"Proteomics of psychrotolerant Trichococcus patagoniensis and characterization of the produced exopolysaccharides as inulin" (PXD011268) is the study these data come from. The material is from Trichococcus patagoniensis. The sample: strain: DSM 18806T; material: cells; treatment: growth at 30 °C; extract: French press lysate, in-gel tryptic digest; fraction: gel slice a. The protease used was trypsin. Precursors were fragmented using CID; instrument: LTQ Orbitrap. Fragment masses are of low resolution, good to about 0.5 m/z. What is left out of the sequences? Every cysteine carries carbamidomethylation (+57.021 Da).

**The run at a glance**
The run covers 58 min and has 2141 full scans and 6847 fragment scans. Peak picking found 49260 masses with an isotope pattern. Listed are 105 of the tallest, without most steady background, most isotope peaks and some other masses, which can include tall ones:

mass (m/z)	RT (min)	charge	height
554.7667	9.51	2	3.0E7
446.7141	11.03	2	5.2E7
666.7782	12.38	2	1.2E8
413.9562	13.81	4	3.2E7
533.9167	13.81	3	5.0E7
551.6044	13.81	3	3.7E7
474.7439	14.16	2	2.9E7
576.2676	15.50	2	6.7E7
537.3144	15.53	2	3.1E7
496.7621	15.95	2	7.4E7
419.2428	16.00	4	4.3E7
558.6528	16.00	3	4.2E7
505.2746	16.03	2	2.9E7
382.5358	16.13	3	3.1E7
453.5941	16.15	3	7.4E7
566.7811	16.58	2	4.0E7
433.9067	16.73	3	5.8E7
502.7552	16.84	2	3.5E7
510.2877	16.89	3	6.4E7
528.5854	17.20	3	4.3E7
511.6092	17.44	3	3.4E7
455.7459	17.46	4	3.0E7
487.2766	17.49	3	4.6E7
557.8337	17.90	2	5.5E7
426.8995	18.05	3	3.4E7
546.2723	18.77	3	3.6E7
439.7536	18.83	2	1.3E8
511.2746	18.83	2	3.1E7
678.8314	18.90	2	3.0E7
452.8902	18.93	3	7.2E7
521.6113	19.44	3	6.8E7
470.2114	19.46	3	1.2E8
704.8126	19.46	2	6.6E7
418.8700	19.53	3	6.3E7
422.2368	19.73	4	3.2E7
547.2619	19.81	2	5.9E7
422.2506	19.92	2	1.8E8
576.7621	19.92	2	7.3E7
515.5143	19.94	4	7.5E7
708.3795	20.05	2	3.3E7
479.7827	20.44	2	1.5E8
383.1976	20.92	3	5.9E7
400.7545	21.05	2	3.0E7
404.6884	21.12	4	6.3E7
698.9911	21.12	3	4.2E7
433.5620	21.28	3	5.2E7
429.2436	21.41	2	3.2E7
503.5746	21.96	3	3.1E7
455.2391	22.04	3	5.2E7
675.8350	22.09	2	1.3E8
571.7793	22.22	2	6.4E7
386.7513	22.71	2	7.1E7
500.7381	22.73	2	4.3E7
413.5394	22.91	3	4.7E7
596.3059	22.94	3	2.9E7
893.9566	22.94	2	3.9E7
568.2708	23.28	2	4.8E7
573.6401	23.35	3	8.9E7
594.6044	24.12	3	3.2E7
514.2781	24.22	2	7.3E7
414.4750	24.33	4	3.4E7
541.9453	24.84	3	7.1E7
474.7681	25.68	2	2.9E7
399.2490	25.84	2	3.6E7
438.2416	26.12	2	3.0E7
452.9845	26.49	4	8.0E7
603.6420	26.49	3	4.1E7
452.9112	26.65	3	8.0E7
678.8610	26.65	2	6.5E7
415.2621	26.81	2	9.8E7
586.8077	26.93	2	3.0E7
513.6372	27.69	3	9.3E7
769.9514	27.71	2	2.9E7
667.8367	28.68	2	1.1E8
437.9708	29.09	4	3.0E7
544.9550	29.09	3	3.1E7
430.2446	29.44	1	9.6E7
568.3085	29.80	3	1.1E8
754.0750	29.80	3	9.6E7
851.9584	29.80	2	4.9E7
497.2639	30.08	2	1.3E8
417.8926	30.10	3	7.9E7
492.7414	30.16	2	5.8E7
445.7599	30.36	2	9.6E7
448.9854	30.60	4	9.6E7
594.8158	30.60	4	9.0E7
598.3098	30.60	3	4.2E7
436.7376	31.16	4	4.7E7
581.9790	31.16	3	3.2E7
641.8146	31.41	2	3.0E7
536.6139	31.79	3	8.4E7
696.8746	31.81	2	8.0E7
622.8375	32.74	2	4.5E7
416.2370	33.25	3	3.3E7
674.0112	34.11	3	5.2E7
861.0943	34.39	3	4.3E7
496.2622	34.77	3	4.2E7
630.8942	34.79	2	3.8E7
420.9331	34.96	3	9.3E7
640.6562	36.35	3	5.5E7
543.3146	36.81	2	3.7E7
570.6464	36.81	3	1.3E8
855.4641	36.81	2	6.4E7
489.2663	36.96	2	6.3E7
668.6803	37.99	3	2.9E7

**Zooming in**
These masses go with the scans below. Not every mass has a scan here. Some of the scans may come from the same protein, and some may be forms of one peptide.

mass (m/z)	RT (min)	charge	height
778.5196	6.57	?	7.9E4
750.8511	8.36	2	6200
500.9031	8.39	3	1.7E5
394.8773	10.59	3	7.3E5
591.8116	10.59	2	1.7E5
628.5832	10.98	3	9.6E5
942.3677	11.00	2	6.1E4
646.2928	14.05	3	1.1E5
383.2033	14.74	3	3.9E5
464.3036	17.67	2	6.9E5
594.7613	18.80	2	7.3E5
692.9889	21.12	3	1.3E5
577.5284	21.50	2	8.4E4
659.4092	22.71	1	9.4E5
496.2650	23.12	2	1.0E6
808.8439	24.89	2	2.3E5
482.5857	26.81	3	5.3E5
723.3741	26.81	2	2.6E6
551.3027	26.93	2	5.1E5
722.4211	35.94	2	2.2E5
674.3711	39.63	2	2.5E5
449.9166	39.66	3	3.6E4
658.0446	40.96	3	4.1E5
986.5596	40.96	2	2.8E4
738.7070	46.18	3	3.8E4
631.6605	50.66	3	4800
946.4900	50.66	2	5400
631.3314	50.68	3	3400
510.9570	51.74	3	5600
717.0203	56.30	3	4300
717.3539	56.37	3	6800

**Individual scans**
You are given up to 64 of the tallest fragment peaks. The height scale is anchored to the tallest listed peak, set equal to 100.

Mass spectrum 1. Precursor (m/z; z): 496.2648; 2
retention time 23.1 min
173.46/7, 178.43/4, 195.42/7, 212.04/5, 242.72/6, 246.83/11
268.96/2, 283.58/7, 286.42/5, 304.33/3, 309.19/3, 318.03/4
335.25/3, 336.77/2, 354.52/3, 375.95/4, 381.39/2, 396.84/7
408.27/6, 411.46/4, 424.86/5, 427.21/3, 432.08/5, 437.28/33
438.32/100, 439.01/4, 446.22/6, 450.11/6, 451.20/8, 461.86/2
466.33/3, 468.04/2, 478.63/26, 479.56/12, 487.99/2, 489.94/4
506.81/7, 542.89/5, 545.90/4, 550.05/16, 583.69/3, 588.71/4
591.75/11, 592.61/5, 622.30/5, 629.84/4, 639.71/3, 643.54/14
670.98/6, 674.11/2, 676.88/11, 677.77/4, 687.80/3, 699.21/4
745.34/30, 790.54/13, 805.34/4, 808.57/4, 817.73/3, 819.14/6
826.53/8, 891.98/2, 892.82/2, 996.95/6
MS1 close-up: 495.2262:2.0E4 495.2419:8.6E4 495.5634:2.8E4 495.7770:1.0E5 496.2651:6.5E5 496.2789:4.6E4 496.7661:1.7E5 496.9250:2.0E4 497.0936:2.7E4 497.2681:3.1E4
Fragment ions:
* 304.33 = y2
* 745.34 = y6
* 246.83 = b2
* 318.03 = b3
* 446.22 = b4
Sequences that fit:
* VFAQLEER [high]

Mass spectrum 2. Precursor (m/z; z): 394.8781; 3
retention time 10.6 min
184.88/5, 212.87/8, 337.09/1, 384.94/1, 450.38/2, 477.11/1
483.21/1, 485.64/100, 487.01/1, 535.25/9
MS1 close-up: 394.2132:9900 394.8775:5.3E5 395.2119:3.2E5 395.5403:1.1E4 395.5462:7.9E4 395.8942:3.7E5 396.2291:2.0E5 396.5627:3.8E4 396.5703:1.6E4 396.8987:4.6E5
Fragment ions:
* 485.64 = y8++
* 535.25 = y9++
* 212.87 = b2
Sequences that fit:
* LVANKYM(+15.99)EAK [fairly high]

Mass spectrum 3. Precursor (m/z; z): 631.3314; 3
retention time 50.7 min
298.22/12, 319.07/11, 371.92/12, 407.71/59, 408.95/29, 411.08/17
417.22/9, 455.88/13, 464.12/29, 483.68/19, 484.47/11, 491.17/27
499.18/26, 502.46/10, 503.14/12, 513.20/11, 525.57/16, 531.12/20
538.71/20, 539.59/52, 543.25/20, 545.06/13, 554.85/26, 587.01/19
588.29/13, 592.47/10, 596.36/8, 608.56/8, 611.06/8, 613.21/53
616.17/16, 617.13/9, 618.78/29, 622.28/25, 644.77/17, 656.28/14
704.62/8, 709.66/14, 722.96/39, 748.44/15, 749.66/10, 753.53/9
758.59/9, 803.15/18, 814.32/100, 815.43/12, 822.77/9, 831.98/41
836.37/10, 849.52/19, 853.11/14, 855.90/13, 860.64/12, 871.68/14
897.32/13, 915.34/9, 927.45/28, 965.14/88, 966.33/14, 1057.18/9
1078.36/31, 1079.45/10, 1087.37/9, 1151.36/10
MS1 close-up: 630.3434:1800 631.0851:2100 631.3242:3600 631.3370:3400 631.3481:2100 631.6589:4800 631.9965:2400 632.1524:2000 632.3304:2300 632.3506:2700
Fragment ions:
* 814.32 = y6
* 407.71 = y6++
* 927.45 = y7
* 464.12 = y7++
* 722.96 = b6
* 836.37 = b7
* 965.14 = b8
* 1078.36 = b9
* 539.59 = b9++
* 709.66 = b12++
* 588.29 = y4 or b10++
* 815.43 = y6 iso1
* 966.33 = b8 iso1
* 1079.45 = b9 iso1
Sequences that fit:
* FINGYQIELPENWLR [fairly high]

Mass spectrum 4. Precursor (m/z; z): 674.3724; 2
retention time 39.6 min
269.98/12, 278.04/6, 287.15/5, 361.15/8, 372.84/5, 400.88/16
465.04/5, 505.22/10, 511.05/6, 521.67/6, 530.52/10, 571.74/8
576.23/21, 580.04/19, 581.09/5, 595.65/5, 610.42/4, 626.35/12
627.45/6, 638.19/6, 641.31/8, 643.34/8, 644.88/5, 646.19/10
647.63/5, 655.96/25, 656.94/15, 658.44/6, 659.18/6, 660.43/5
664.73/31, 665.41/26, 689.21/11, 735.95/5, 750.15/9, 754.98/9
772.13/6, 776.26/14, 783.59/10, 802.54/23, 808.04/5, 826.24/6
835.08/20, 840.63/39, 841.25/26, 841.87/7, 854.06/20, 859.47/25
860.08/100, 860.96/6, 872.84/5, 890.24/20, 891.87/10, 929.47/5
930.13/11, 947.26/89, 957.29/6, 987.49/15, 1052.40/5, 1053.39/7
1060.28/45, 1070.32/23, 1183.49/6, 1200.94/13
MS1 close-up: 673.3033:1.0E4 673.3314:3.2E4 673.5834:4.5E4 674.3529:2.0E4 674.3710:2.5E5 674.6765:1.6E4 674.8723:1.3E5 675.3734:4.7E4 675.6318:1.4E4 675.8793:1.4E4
Fragment ions:
* 278.04 = y2
* 505.22 = y4
* 576.23 = y5
* 689.21 = y6
* 776.26 = y7
* 890.24 = y8
* 947.26 = y9
* 1060.28 = y10
* 530.52 = y10++
* 580.04 = y11++
* 659.18 = b7
* 772.13 = b8
* 957.29 = b10
* 1070.32 = b11
* 269.98 = b3-H2O
* 826.24 = b9-NH3
* 1052.40 = b11-H2O
* 1053.39 = b11-NH3
* 1183.49 = b12-H2O
* 665.41 = parent-H2O++
Sequences that fit:
* STVIGNSLANIMK [high]

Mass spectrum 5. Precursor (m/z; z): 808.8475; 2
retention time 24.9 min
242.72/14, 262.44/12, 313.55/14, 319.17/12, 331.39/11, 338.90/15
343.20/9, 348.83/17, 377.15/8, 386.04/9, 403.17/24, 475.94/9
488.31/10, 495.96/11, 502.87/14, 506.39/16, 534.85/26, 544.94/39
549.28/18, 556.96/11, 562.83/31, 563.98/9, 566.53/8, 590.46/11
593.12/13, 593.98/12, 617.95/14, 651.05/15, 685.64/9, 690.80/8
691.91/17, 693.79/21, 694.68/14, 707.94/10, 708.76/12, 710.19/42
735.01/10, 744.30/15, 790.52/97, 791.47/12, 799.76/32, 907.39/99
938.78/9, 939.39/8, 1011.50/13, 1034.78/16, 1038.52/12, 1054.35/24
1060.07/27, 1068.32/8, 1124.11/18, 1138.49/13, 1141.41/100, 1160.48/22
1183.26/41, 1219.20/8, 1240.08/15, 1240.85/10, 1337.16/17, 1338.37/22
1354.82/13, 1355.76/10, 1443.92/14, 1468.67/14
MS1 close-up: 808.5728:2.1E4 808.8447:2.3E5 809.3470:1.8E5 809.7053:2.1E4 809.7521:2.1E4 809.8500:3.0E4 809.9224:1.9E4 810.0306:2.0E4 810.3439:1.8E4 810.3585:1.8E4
Fragment ions:
* 549.28 = y5
* 907.39 = y8
* 1054.35 = y9
* 1141.41 = y10
* 475.94 = b5
* 562.83 = b6
* 710.19 = b7
* 939.39 = b9
* 1068.32 = b10
* 1183.26 = b11
* 544.94 = b6-H2O
* 1338.37 = b13-NH3 or y12-NH3
* 799.76 = parent-H2O++
* 563.98 = b6 iso1
Sequences that fit:
* FGGDVSFTQEDGDSR [high]

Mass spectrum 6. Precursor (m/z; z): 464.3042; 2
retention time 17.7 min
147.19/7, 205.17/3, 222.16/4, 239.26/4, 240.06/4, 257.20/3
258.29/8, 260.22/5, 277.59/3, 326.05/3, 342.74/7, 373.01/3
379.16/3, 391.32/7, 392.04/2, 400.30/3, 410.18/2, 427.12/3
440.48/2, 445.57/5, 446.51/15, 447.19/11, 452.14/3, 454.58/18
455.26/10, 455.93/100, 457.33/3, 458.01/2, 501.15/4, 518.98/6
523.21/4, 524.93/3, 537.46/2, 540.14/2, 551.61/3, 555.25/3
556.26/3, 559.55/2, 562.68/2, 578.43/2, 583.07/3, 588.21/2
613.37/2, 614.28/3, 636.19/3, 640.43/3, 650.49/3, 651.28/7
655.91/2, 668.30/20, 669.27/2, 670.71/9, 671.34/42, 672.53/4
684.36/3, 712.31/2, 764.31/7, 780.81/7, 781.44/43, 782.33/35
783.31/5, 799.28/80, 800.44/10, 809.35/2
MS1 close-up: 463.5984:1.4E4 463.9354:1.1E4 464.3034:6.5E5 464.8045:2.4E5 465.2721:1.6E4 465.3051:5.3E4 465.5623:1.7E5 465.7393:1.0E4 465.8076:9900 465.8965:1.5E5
Fragment ions:
* 147.19 = y1
* 260.22 = y2
* 614.28 = y5
* 671.34 = y6
* 799.28 = y7
* 257.20 = b2
* 427.12 = b4
* 555.25 = b5
* 668.30 = b6
* 781.44 = b7
* 410.18 = b4-NH3
* 651.28 = b6-NH3
* 764.31 = b7-NH3
* 455.26 = parent-H2O++
* 669.27 = b6 iso1
* 672.53 = y6 iso1
* 800.44 = y7 iso1
Sequences that fit:
* KQGIQIIK [high]

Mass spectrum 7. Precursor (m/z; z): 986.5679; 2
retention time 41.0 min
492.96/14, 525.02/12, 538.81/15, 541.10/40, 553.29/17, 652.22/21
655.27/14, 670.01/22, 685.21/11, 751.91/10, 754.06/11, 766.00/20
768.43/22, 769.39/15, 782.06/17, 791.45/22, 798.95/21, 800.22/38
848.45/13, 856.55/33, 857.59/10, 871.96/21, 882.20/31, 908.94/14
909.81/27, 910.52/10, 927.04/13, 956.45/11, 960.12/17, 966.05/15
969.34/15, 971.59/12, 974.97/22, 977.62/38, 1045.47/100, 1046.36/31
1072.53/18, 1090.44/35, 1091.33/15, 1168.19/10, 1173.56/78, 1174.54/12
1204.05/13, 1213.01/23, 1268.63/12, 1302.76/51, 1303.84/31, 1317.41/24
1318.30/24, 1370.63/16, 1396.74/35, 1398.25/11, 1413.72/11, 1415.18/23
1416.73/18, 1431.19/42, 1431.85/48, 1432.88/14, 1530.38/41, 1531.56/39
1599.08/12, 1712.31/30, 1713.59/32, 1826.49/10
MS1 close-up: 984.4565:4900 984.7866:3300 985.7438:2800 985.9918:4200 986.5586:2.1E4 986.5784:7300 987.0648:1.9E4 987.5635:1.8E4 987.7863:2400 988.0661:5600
Fragment ions:
* 541.10 = y5
* 655.27 = y6
* 768.43 = y7
* 882.20 = y8
* 1045.47 = y9
* 1173.56 = y10
* 1302.76 = y11
* 1530.38 = y13
* 766.00 = y13++
* 871.96 = y15++
* 670.01 = b7
* 1090.44 = b10
* 1317.41 = b12
* 1431.85 = b13
* 800.22 = b15++
* 652.22 = b7-H2O
* 1072.53 = b10-H2O
* 1413.72 = b13-H2O
* 977.62 = parent-H2O++
* 1046.36 = y9 iso1
* 1091.33 = b10 iso1
* 1174.54 = y10 iso1
* 1303.84 = y11 iso1
* 1318.30 = b12 iso1
* 1432.88 = b13 iso1
* 1531.56 = y13 iso1
Sequences that fit:
* GATIVDLEKYNLNPALIK [high]

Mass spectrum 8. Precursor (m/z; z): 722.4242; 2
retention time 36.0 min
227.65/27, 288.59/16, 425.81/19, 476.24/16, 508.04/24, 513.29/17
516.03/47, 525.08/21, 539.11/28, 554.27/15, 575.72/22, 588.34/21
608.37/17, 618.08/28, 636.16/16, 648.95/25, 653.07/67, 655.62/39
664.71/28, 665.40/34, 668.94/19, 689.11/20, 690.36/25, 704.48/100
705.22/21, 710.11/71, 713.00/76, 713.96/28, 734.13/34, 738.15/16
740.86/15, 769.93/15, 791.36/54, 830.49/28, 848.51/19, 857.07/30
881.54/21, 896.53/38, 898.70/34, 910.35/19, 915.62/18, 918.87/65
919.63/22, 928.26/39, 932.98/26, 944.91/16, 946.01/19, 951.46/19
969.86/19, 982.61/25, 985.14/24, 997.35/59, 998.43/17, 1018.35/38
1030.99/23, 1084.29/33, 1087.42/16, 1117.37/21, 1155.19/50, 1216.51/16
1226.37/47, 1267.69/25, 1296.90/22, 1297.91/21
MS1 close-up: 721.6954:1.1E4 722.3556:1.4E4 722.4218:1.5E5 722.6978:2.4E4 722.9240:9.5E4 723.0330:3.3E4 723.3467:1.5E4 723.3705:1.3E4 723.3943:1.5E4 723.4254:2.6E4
Fragment ions:
* 516.03 = y6
* 734.13 = y8
* 1018.35 = y12
* 1117.37 = y13
* 1216.51 = y14
* 665.40 = y15++
* 525.08 = b5
* 653.07 = b7
* 710.11 = b8
* 857.07 = b9
* 928.26 = b10
* 985.14 = b11
* 1084.29 = b12
* 1226.37 = b14
* 508.04 = b5-NH3
* 636.16 = b7-NH3
* 713.00 = parent-H2O++
Sequences that fit:
* NIVVVGAGFAGVAAAK [high]

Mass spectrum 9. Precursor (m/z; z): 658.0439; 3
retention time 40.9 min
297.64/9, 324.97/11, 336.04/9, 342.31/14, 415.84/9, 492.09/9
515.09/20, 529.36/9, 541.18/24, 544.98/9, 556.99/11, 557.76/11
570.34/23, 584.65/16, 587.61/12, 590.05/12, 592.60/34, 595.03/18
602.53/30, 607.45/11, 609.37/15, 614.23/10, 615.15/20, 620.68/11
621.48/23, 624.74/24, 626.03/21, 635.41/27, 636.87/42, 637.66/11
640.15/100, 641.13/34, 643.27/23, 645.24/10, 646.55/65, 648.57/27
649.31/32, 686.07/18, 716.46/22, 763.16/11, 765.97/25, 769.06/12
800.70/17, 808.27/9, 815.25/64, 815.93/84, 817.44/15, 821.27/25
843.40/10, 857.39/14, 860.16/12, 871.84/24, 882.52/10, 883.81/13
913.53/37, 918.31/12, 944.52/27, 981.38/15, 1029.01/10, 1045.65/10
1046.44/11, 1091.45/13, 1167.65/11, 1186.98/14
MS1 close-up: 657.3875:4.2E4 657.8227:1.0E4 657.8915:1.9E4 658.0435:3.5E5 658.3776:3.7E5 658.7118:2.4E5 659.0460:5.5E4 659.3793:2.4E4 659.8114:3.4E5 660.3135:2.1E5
The same neutral mass as scan 7, in a different charge state and at about the same time. Recurring here: scan 7's b15++, y5, y8, y9 and y13++.
Fragment ions:
* 541.18 = y5
* 882.52 = y8
* 1045.65 = y9
* 587.61 = y10++
* 765.97 = y13++
* 815.93 = y14++
* 716.46 = b13++
* 800.70 = b15++
* 913.53 = b17++
Sequences that fit:
* GATIVDLEKYNLNPALIK [high]

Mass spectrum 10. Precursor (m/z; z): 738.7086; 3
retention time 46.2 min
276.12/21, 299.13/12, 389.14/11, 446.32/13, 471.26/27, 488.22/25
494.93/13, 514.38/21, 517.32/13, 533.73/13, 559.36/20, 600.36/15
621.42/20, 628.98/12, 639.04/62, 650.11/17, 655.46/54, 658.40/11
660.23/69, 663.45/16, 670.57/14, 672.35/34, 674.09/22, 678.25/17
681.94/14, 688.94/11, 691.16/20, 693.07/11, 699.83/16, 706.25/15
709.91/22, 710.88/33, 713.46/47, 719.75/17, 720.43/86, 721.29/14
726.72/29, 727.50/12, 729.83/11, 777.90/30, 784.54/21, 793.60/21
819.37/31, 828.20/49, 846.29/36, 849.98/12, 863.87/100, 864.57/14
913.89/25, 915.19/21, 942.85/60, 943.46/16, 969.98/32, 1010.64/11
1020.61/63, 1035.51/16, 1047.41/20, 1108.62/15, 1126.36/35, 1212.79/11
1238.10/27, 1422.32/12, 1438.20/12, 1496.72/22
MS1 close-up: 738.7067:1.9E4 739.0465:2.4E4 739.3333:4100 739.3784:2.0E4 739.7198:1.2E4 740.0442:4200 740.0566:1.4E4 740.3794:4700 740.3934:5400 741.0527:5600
Fragment ions:
* 276.12 = y2
* 389.14 = y3
* 488.22 = y4
* 559.36 = y5
* 660.23 = y6
* 942.85 = y17++
* 628.98 = y17+++
* 672.35 = y18+++
* 514.38 = b9++
* 1126.36 = b10
* 777.90 = b14++
* 828.20 = b15++
* 863.87 = b16++
* 913.89 = b17++
* 969.98 = b18++
* 1020.61 = b19++
* 819.37 = b15-H2O++
Sequences that fit:
* EAEPWNDKGVEAEVTAVLTR [high]

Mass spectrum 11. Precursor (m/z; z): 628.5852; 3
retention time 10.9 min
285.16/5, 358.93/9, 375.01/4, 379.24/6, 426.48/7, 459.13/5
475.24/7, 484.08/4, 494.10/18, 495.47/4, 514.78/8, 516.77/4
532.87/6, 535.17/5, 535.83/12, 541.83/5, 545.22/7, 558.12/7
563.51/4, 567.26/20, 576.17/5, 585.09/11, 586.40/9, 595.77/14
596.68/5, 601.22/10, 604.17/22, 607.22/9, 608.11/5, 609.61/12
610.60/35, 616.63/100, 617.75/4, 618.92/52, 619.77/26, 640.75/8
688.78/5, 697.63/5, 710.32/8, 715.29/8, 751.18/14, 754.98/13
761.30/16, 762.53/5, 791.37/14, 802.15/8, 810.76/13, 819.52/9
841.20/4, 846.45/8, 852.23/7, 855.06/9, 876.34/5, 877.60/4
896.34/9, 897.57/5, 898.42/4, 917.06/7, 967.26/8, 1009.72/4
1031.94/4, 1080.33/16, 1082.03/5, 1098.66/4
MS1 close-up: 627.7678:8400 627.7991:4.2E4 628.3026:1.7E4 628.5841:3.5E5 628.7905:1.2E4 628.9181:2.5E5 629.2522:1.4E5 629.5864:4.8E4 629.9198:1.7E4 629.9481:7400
Fragment ions:
* 375.01 = y3
* 604.17 = y5
* 751.18 = y6
* 852.23 = y7
* 967.26 = y8
* 484.08 = y8++
* 541.83 = y9++
* 585.09 = y10++
* 285.16 = b2
* 715.29 = b6
* 802.15 = b7
* 459.13 = b8++
* 516.77 = b9++
* 567.26 = b10++
* 855.06 = b15++
* 791.37 = y14-H2O++
* 810.76 = b14-H2O++
* 640.75 = b11++ or y11-H2O++
Sequences that fit:
* FHTEAESDDTM(+15.99)NDEAR [high]

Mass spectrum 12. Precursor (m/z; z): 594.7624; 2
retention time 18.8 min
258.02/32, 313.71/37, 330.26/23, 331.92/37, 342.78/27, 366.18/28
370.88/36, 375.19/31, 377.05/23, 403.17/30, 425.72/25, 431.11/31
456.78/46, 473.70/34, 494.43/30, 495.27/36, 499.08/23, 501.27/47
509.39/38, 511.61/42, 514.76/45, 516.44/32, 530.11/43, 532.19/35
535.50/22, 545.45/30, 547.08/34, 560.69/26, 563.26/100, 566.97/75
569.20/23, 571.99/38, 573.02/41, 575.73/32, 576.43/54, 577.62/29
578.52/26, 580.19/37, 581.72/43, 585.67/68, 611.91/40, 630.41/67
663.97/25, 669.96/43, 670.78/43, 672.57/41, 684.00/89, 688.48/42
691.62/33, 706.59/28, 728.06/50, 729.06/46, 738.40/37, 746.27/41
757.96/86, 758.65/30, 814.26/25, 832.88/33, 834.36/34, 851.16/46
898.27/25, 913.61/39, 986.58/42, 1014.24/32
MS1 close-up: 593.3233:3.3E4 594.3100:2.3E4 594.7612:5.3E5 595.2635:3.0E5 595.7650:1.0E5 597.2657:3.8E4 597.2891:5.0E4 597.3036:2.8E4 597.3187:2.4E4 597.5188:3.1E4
Fragment ions:
* 501.27 = y3
* 630.41 = y4
* 758.65 = y5
* 986.58 = y7
* 431.11 = b4
* 688.48 = b6
* 403.17 = a4
* 585.67 = parent-H2O++
Sequences that fit:
* SDEVQEYYR [high]

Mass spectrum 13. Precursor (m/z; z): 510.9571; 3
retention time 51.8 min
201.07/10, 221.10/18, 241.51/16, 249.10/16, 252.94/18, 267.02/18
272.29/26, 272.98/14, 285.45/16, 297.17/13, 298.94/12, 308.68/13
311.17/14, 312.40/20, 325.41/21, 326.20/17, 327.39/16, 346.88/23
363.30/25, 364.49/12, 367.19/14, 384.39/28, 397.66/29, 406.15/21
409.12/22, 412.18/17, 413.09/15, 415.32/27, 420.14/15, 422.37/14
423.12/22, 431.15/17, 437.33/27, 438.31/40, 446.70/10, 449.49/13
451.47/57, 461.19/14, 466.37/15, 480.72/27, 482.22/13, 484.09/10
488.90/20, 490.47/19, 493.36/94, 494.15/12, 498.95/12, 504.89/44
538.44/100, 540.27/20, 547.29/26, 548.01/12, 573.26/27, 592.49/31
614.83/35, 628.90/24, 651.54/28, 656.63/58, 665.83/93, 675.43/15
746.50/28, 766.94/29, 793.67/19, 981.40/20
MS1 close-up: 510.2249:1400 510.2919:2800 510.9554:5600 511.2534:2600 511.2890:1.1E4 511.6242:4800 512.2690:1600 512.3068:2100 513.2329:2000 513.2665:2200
Fragment ions:
* 437.33 = y3
* 651.54 = y5
* 665.83 = y11++
* 201.07 = b2
* 384.39 = b7++
* 548.01 = b10++
* 504.89 = parent-H2O+++
Sequences that fit:
* AEPINELLTLYVR [fairly high]

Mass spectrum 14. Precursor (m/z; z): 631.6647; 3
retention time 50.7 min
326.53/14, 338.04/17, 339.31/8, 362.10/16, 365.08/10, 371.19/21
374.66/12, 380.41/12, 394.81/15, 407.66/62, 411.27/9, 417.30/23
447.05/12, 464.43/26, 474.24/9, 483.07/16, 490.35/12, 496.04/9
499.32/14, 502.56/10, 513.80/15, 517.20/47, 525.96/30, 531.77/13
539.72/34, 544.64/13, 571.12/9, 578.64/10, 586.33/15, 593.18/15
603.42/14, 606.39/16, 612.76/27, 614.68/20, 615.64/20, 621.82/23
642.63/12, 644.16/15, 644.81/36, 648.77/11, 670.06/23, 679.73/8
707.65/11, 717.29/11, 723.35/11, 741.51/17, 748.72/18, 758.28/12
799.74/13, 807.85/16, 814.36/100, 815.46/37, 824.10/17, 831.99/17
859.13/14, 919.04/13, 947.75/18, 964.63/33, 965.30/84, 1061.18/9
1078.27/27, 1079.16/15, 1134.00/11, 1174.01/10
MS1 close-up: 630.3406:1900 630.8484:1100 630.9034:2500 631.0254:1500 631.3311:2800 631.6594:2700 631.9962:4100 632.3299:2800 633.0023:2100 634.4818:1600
Fragment ions:
* 474.24 = y3
* 717.29 = y5
* 814.36 = y6
* 407.66 = y6++
* 464.43 = y7++
* 723.35 = b6
* 965.30 = b8
* 483.07 = b8++
* 539.72 = b9++
* 571.12 = y4-NH3
* 815.46 = y6 iso1
Sequences that fit:
* FINGYQIELPENWLR isolated at M+1 [fairly high]

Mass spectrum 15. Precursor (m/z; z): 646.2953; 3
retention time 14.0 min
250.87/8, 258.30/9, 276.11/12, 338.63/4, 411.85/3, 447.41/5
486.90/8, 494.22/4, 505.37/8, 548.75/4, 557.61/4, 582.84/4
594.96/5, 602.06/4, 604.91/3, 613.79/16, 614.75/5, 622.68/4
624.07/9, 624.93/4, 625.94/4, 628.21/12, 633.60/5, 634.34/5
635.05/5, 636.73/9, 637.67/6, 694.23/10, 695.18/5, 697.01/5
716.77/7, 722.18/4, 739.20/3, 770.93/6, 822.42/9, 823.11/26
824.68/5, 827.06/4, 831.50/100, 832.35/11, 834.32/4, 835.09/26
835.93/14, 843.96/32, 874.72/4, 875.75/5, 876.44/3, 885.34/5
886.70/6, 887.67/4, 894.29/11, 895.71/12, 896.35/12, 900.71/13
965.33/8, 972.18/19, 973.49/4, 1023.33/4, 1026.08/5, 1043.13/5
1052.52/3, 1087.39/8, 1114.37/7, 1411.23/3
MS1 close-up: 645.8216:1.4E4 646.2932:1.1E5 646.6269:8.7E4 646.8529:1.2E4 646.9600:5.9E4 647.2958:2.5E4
Fragment ions:
* 276.11 = y2
* 885.34 = y7
* 972.18 = y8
* 486.90 = y8++
* 1114.37 = y10
* 557.61 = y10++
* 722.18 = y13++
* 843.96 = y15++
* 900.71 = y16++
* 250.87 = b2
* 494.22 = b4
* 694.23 = b6
* 823.11 = b7
* 894.29 = b8
* 965.33 = b9
* 1052.52 = b10
* 716.77 = b13++
* 831.50 = b15++
* 895.71 = b16++
* 624.07 = y5-H2O
* 822.42 = b15-H2O++
* 835.09 = y15-H2O++ or y15-NH3++
* 624.93 = y5-H2O iso1
* 695.18 = b6 iso1
Sequences that fit:
* HIQDTVEAASNEHNDEK [high]

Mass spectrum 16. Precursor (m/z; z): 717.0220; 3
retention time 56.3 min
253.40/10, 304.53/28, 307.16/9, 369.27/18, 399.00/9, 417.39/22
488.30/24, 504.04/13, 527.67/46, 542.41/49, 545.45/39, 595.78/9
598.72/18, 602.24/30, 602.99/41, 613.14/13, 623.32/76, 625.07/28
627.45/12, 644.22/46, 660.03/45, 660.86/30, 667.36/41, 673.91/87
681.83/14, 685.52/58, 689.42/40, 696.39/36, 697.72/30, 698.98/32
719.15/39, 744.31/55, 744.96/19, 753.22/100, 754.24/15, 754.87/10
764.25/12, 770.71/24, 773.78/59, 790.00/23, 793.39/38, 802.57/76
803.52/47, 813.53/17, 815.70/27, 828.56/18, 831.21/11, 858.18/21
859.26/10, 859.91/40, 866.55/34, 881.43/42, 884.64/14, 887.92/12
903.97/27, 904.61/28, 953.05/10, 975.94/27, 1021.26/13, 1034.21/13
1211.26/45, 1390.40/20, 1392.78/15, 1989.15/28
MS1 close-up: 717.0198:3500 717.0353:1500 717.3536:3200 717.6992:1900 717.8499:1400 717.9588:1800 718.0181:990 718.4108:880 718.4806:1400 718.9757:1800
Fragment ions:
* 488.30 = y4
* 545.45 = y5
* 644.22 = y6
* 623.32 = y11++
* 673.91 = y12++
* 773.78 = y14++
* 602.99 = b6
* 696.39 = b13++
* 753.22 = b14++
* 802.57 = b15++
* 831.21 = b16++
* 399.00 = y3-H2O
* 744.31 = b14-H2O++
* 504.04 = a5
Sequences that fit:
* AAEM(+15.99)IAAETPFDEIVGAIER [high]

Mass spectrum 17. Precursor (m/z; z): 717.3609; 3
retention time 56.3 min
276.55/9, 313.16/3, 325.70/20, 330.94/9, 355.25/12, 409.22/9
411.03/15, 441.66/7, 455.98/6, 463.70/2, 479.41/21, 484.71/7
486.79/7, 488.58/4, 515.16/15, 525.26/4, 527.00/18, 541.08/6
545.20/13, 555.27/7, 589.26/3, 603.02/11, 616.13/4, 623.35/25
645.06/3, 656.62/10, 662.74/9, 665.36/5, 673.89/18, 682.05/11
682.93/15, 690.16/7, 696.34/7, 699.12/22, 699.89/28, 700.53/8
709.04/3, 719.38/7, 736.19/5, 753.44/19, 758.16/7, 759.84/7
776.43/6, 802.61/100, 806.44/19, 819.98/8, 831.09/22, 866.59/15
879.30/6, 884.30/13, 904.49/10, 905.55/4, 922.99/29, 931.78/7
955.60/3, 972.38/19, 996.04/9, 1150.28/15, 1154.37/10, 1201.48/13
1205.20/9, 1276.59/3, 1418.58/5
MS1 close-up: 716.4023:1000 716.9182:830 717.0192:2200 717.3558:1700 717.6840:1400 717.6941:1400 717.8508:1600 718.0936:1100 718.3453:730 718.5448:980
Fragment ions:
* 545.20 = y5
* 673.89 = y12++
* 603.02 = b6
* 904.49 = b9
* 753.44 = b14++
* 802.61 = b15++
* 831.09 = b16++
* 623.35 = y11++ or b12-H2O++
* 905.55 = b9 iso1
Sequences that fit:
* AAEM(+15.99)IAAETPFDEIVGAIER isolated at M+1 [fairly high]

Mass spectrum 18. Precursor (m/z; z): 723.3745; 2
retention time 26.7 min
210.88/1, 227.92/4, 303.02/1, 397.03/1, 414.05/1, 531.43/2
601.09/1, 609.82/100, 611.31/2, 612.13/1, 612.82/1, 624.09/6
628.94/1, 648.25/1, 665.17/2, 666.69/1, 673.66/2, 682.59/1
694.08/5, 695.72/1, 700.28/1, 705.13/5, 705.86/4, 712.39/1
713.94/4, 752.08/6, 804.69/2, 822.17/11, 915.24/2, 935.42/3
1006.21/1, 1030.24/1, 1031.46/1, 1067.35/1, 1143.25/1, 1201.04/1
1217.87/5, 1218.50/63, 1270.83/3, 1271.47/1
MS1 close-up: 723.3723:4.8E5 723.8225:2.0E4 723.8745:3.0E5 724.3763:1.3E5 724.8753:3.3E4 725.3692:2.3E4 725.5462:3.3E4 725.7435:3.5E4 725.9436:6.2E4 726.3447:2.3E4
Fragment ions:
* 694.08 = y5
* 822.17 = y6
* 935.42 = y7
* 1218.50 = y10
* 609.82 = y10++
* 227.92 = b2
* 624.09 = b6
* 752.08 = b7
Sequences that fit:
* VQPDAIQYDLQR [high]

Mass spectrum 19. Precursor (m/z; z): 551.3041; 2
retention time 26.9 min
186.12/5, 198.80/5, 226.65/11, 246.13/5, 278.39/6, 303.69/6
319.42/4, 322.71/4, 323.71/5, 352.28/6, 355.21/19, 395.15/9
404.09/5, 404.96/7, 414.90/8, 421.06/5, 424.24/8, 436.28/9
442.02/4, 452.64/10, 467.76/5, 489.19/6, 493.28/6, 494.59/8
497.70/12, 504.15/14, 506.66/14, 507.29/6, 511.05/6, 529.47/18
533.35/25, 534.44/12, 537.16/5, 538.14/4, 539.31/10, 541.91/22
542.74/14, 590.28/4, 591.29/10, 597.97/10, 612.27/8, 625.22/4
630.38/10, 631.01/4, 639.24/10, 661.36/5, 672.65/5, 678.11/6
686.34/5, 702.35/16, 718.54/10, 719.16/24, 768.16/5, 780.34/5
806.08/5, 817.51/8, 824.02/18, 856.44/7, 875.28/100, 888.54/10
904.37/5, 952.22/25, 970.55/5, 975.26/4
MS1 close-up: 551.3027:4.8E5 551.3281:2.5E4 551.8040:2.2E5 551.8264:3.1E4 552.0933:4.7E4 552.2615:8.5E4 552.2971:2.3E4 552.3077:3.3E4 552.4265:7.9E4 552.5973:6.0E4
Fragment ions:
* 504.15 = y4
* 591.29 = y5
* 719.16 = y6
* 875.28 = y8
* 511.05 = b5
* 597.97 = b6
* 952.22 = b9
* 493.28 = b5-H2O
* 355.21 = a4
Sequences that fit:
* LLGVQSPEKM [high]

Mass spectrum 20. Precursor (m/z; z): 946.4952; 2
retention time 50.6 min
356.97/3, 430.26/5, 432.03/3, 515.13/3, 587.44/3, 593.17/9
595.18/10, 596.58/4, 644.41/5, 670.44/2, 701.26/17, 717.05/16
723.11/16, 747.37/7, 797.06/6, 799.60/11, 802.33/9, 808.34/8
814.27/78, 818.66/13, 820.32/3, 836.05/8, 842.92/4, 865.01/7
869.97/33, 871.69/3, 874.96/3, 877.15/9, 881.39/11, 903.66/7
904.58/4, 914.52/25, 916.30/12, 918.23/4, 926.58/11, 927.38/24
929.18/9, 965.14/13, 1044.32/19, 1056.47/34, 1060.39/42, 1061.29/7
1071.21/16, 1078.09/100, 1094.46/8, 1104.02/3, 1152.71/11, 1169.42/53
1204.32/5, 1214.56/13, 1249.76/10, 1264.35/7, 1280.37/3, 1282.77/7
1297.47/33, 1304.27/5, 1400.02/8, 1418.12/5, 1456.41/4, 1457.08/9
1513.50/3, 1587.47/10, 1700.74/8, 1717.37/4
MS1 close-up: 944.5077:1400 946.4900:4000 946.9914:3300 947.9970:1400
The same neutral mass as scan 3, in a different charge state and at about the same time. Shared peaks include scan 3's b6, b7, b8, b9, y6 and y7.
Fragment ions:
* 717.05 = y5
* 814.27 = y6
* 927.38 = y7
* 1056.47 = y8
* 1169.42 = y9
* 1297.47 = y10
* 432.03 = b4
* 595.18 = b5
* 723.11 = b6
* 836.05 = b7
* 965.14 = b8
* 1078.09 = b9
* 1304.27 = b11
* 797.06 = y6-NH3
* 1280.37 = y10-NH3
* 356.97 = b3-H2O
* 1060.39 = b9-H2O
* 1587.47 = b13-NH3
* 1700.74 = b14-NH3
Sequences that fit:
* FINGYQIELPENWLR [high]

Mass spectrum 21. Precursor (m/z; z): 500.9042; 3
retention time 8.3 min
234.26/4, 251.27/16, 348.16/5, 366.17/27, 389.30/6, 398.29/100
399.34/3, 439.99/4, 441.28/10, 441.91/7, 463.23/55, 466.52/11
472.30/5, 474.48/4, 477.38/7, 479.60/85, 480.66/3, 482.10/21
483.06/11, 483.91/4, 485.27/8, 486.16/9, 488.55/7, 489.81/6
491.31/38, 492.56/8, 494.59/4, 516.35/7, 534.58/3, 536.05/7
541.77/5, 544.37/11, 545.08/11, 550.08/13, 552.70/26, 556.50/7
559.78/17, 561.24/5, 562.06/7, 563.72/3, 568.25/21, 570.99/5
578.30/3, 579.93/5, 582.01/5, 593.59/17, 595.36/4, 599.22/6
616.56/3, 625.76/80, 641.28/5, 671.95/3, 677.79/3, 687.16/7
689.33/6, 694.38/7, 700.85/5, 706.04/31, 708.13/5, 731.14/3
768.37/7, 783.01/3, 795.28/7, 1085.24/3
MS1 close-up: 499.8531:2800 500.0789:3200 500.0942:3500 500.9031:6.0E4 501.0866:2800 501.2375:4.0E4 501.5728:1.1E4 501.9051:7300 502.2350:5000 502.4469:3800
Fragment ions:
* 795.28 = y6
* 398.29 = y6++
* 568.25 = y9++
* 625.76 = y10++
* 694.38 = y11++
* 463.23 = y11+++
* 251.27 = b2
* 366.17 = b3
* 706.04 = b6
* 348.16 = b3-H2O
Sequences that fit:
* IHDQPDPTKM(+15.99)M(+15.99)R [high]

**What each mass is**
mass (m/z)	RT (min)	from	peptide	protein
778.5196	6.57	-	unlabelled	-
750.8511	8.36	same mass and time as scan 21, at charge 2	IHDQPDPTKM(+15.99)M(+15.99)R	rnr
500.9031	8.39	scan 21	IHDQPDPTKM(+15.99)M(+15.99)R	rnr
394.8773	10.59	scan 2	LVANKYM(+15.99)EAK	NADH:ubiquinone reductase (non-electrogenic) (A0A2T5IJB6)
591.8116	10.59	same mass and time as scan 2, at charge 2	LVANKYM(+15.99)EAK	NADH:ubiquinone reductase (non-electrogenic) (A0A2T5IJB6)
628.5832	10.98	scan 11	FHTEAESDDTM(+15.99)NDEAR	argS
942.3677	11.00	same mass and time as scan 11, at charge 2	FHTEAESDDTM(+15.99)NDEAR	argS
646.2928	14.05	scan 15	HIQDTVEAASNEHNDEK	NADH:ubiquinone reductase (non-electrogenic) (A0A2T5IJB6)
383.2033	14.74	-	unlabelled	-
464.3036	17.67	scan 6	KQGIQIIK	NADH:ubiquinone reductase (non-electrogenic) (A0A2T5IJB6)
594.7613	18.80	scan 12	SDEVQEYYR	Alpha-1,4 glucan phosphorylase (A0A2T5IN29)
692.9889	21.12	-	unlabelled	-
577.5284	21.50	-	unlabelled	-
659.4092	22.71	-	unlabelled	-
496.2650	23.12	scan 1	VFAQLEER	rnr
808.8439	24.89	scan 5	FGGDVSFTQEDGDSR	Alpha-1,4 glucan phosphorylase (A0A2T5IN29)
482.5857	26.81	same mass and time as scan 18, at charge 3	VQPDAIQYDLQR	NADH:ubiquinone reductase (non-electrogenic) (A0A2T5IJB6)
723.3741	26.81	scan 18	VQPDAIQYDLQR	NADH:ubiquinone reductase (non-electrogenic) (A0A2T5IJB6)
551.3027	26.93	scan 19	LLGVQSPEKM	argS
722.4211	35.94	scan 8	NIVVVGAGFAGVAAAK	NADH:ubiquinone reductase (non-electrogenic) (A0A2T5IJB6)
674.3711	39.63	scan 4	STVIGNSLANIMK	argS
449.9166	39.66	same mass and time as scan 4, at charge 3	STVIGNSLANIMK	argS
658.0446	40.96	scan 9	GATIVDLEKYNLNPALIK	argS
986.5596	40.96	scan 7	GATIVDLEKYNLNPALIK	argS
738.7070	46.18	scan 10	EAEPWNDKGVEAEVTAVLTR	rnr
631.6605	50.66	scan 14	FINGYQIELPENWLR isolated at M+1	Alpha-1,4 glucan phosphorylase (A0A2T5IN29)
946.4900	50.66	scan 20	FINGYQIELPENWLR	Alpha-1,4 glucan phosphorylase (A0A2T5IN29)
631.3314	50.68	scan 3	FINGYQIELPENWLR	Alpha-1,4 glucan phosphorylase (A0A2T5IN29)
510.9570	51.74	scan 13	AEPINELLTLYVR	argS
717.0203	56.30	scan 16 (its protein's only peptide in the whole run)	AAEM(+15.99)IAAETPFDEIVGAIER	DhaL domain-containing protein (A0A2T5ILD7) (rests on one peptide)
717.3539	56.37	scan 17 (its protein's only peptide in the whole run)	AAEM(+15.99)IAAETPFDEIVGAIER isolated at M+1	DhaL domain-containing protein (A0A2T5ILD7) (rests on one peptide)

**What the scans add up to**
- Scans 1, 10 and 21: 3 peptides of Ribonuclease R (rnr, A0A2T5IN73). These scans cover residues 46-53, 119-138 and 487-498 of its 788 residues.
- Scans 2, 6, 8, 15 and 18: 5 peptides of NADH:ubiquinone reductase (non-electrogenic) (C8U37_11119, A0A2T5IJB6). These scans cover residues 5-20, 57-68, 140-156, 226-233 and 283-292 of its 622 residues.
- Scans 3, 5, 12, 14 and 20: 3 peptides of Alpha-1,4 glucan phosphorylase (C8U37_105122, A0A2T5IN29). These scans cover residues 151-165, 183-197 and 682-690 of its 799 residues.
- Scans 4, 7, 9, 11, 13 and 19: 5 peptides of Arginine--tRNA ligase (argS, A0A2T5IM40). These scans cover residues 135-147, 184-212, 282-299 and 556-565 of its 565 residues.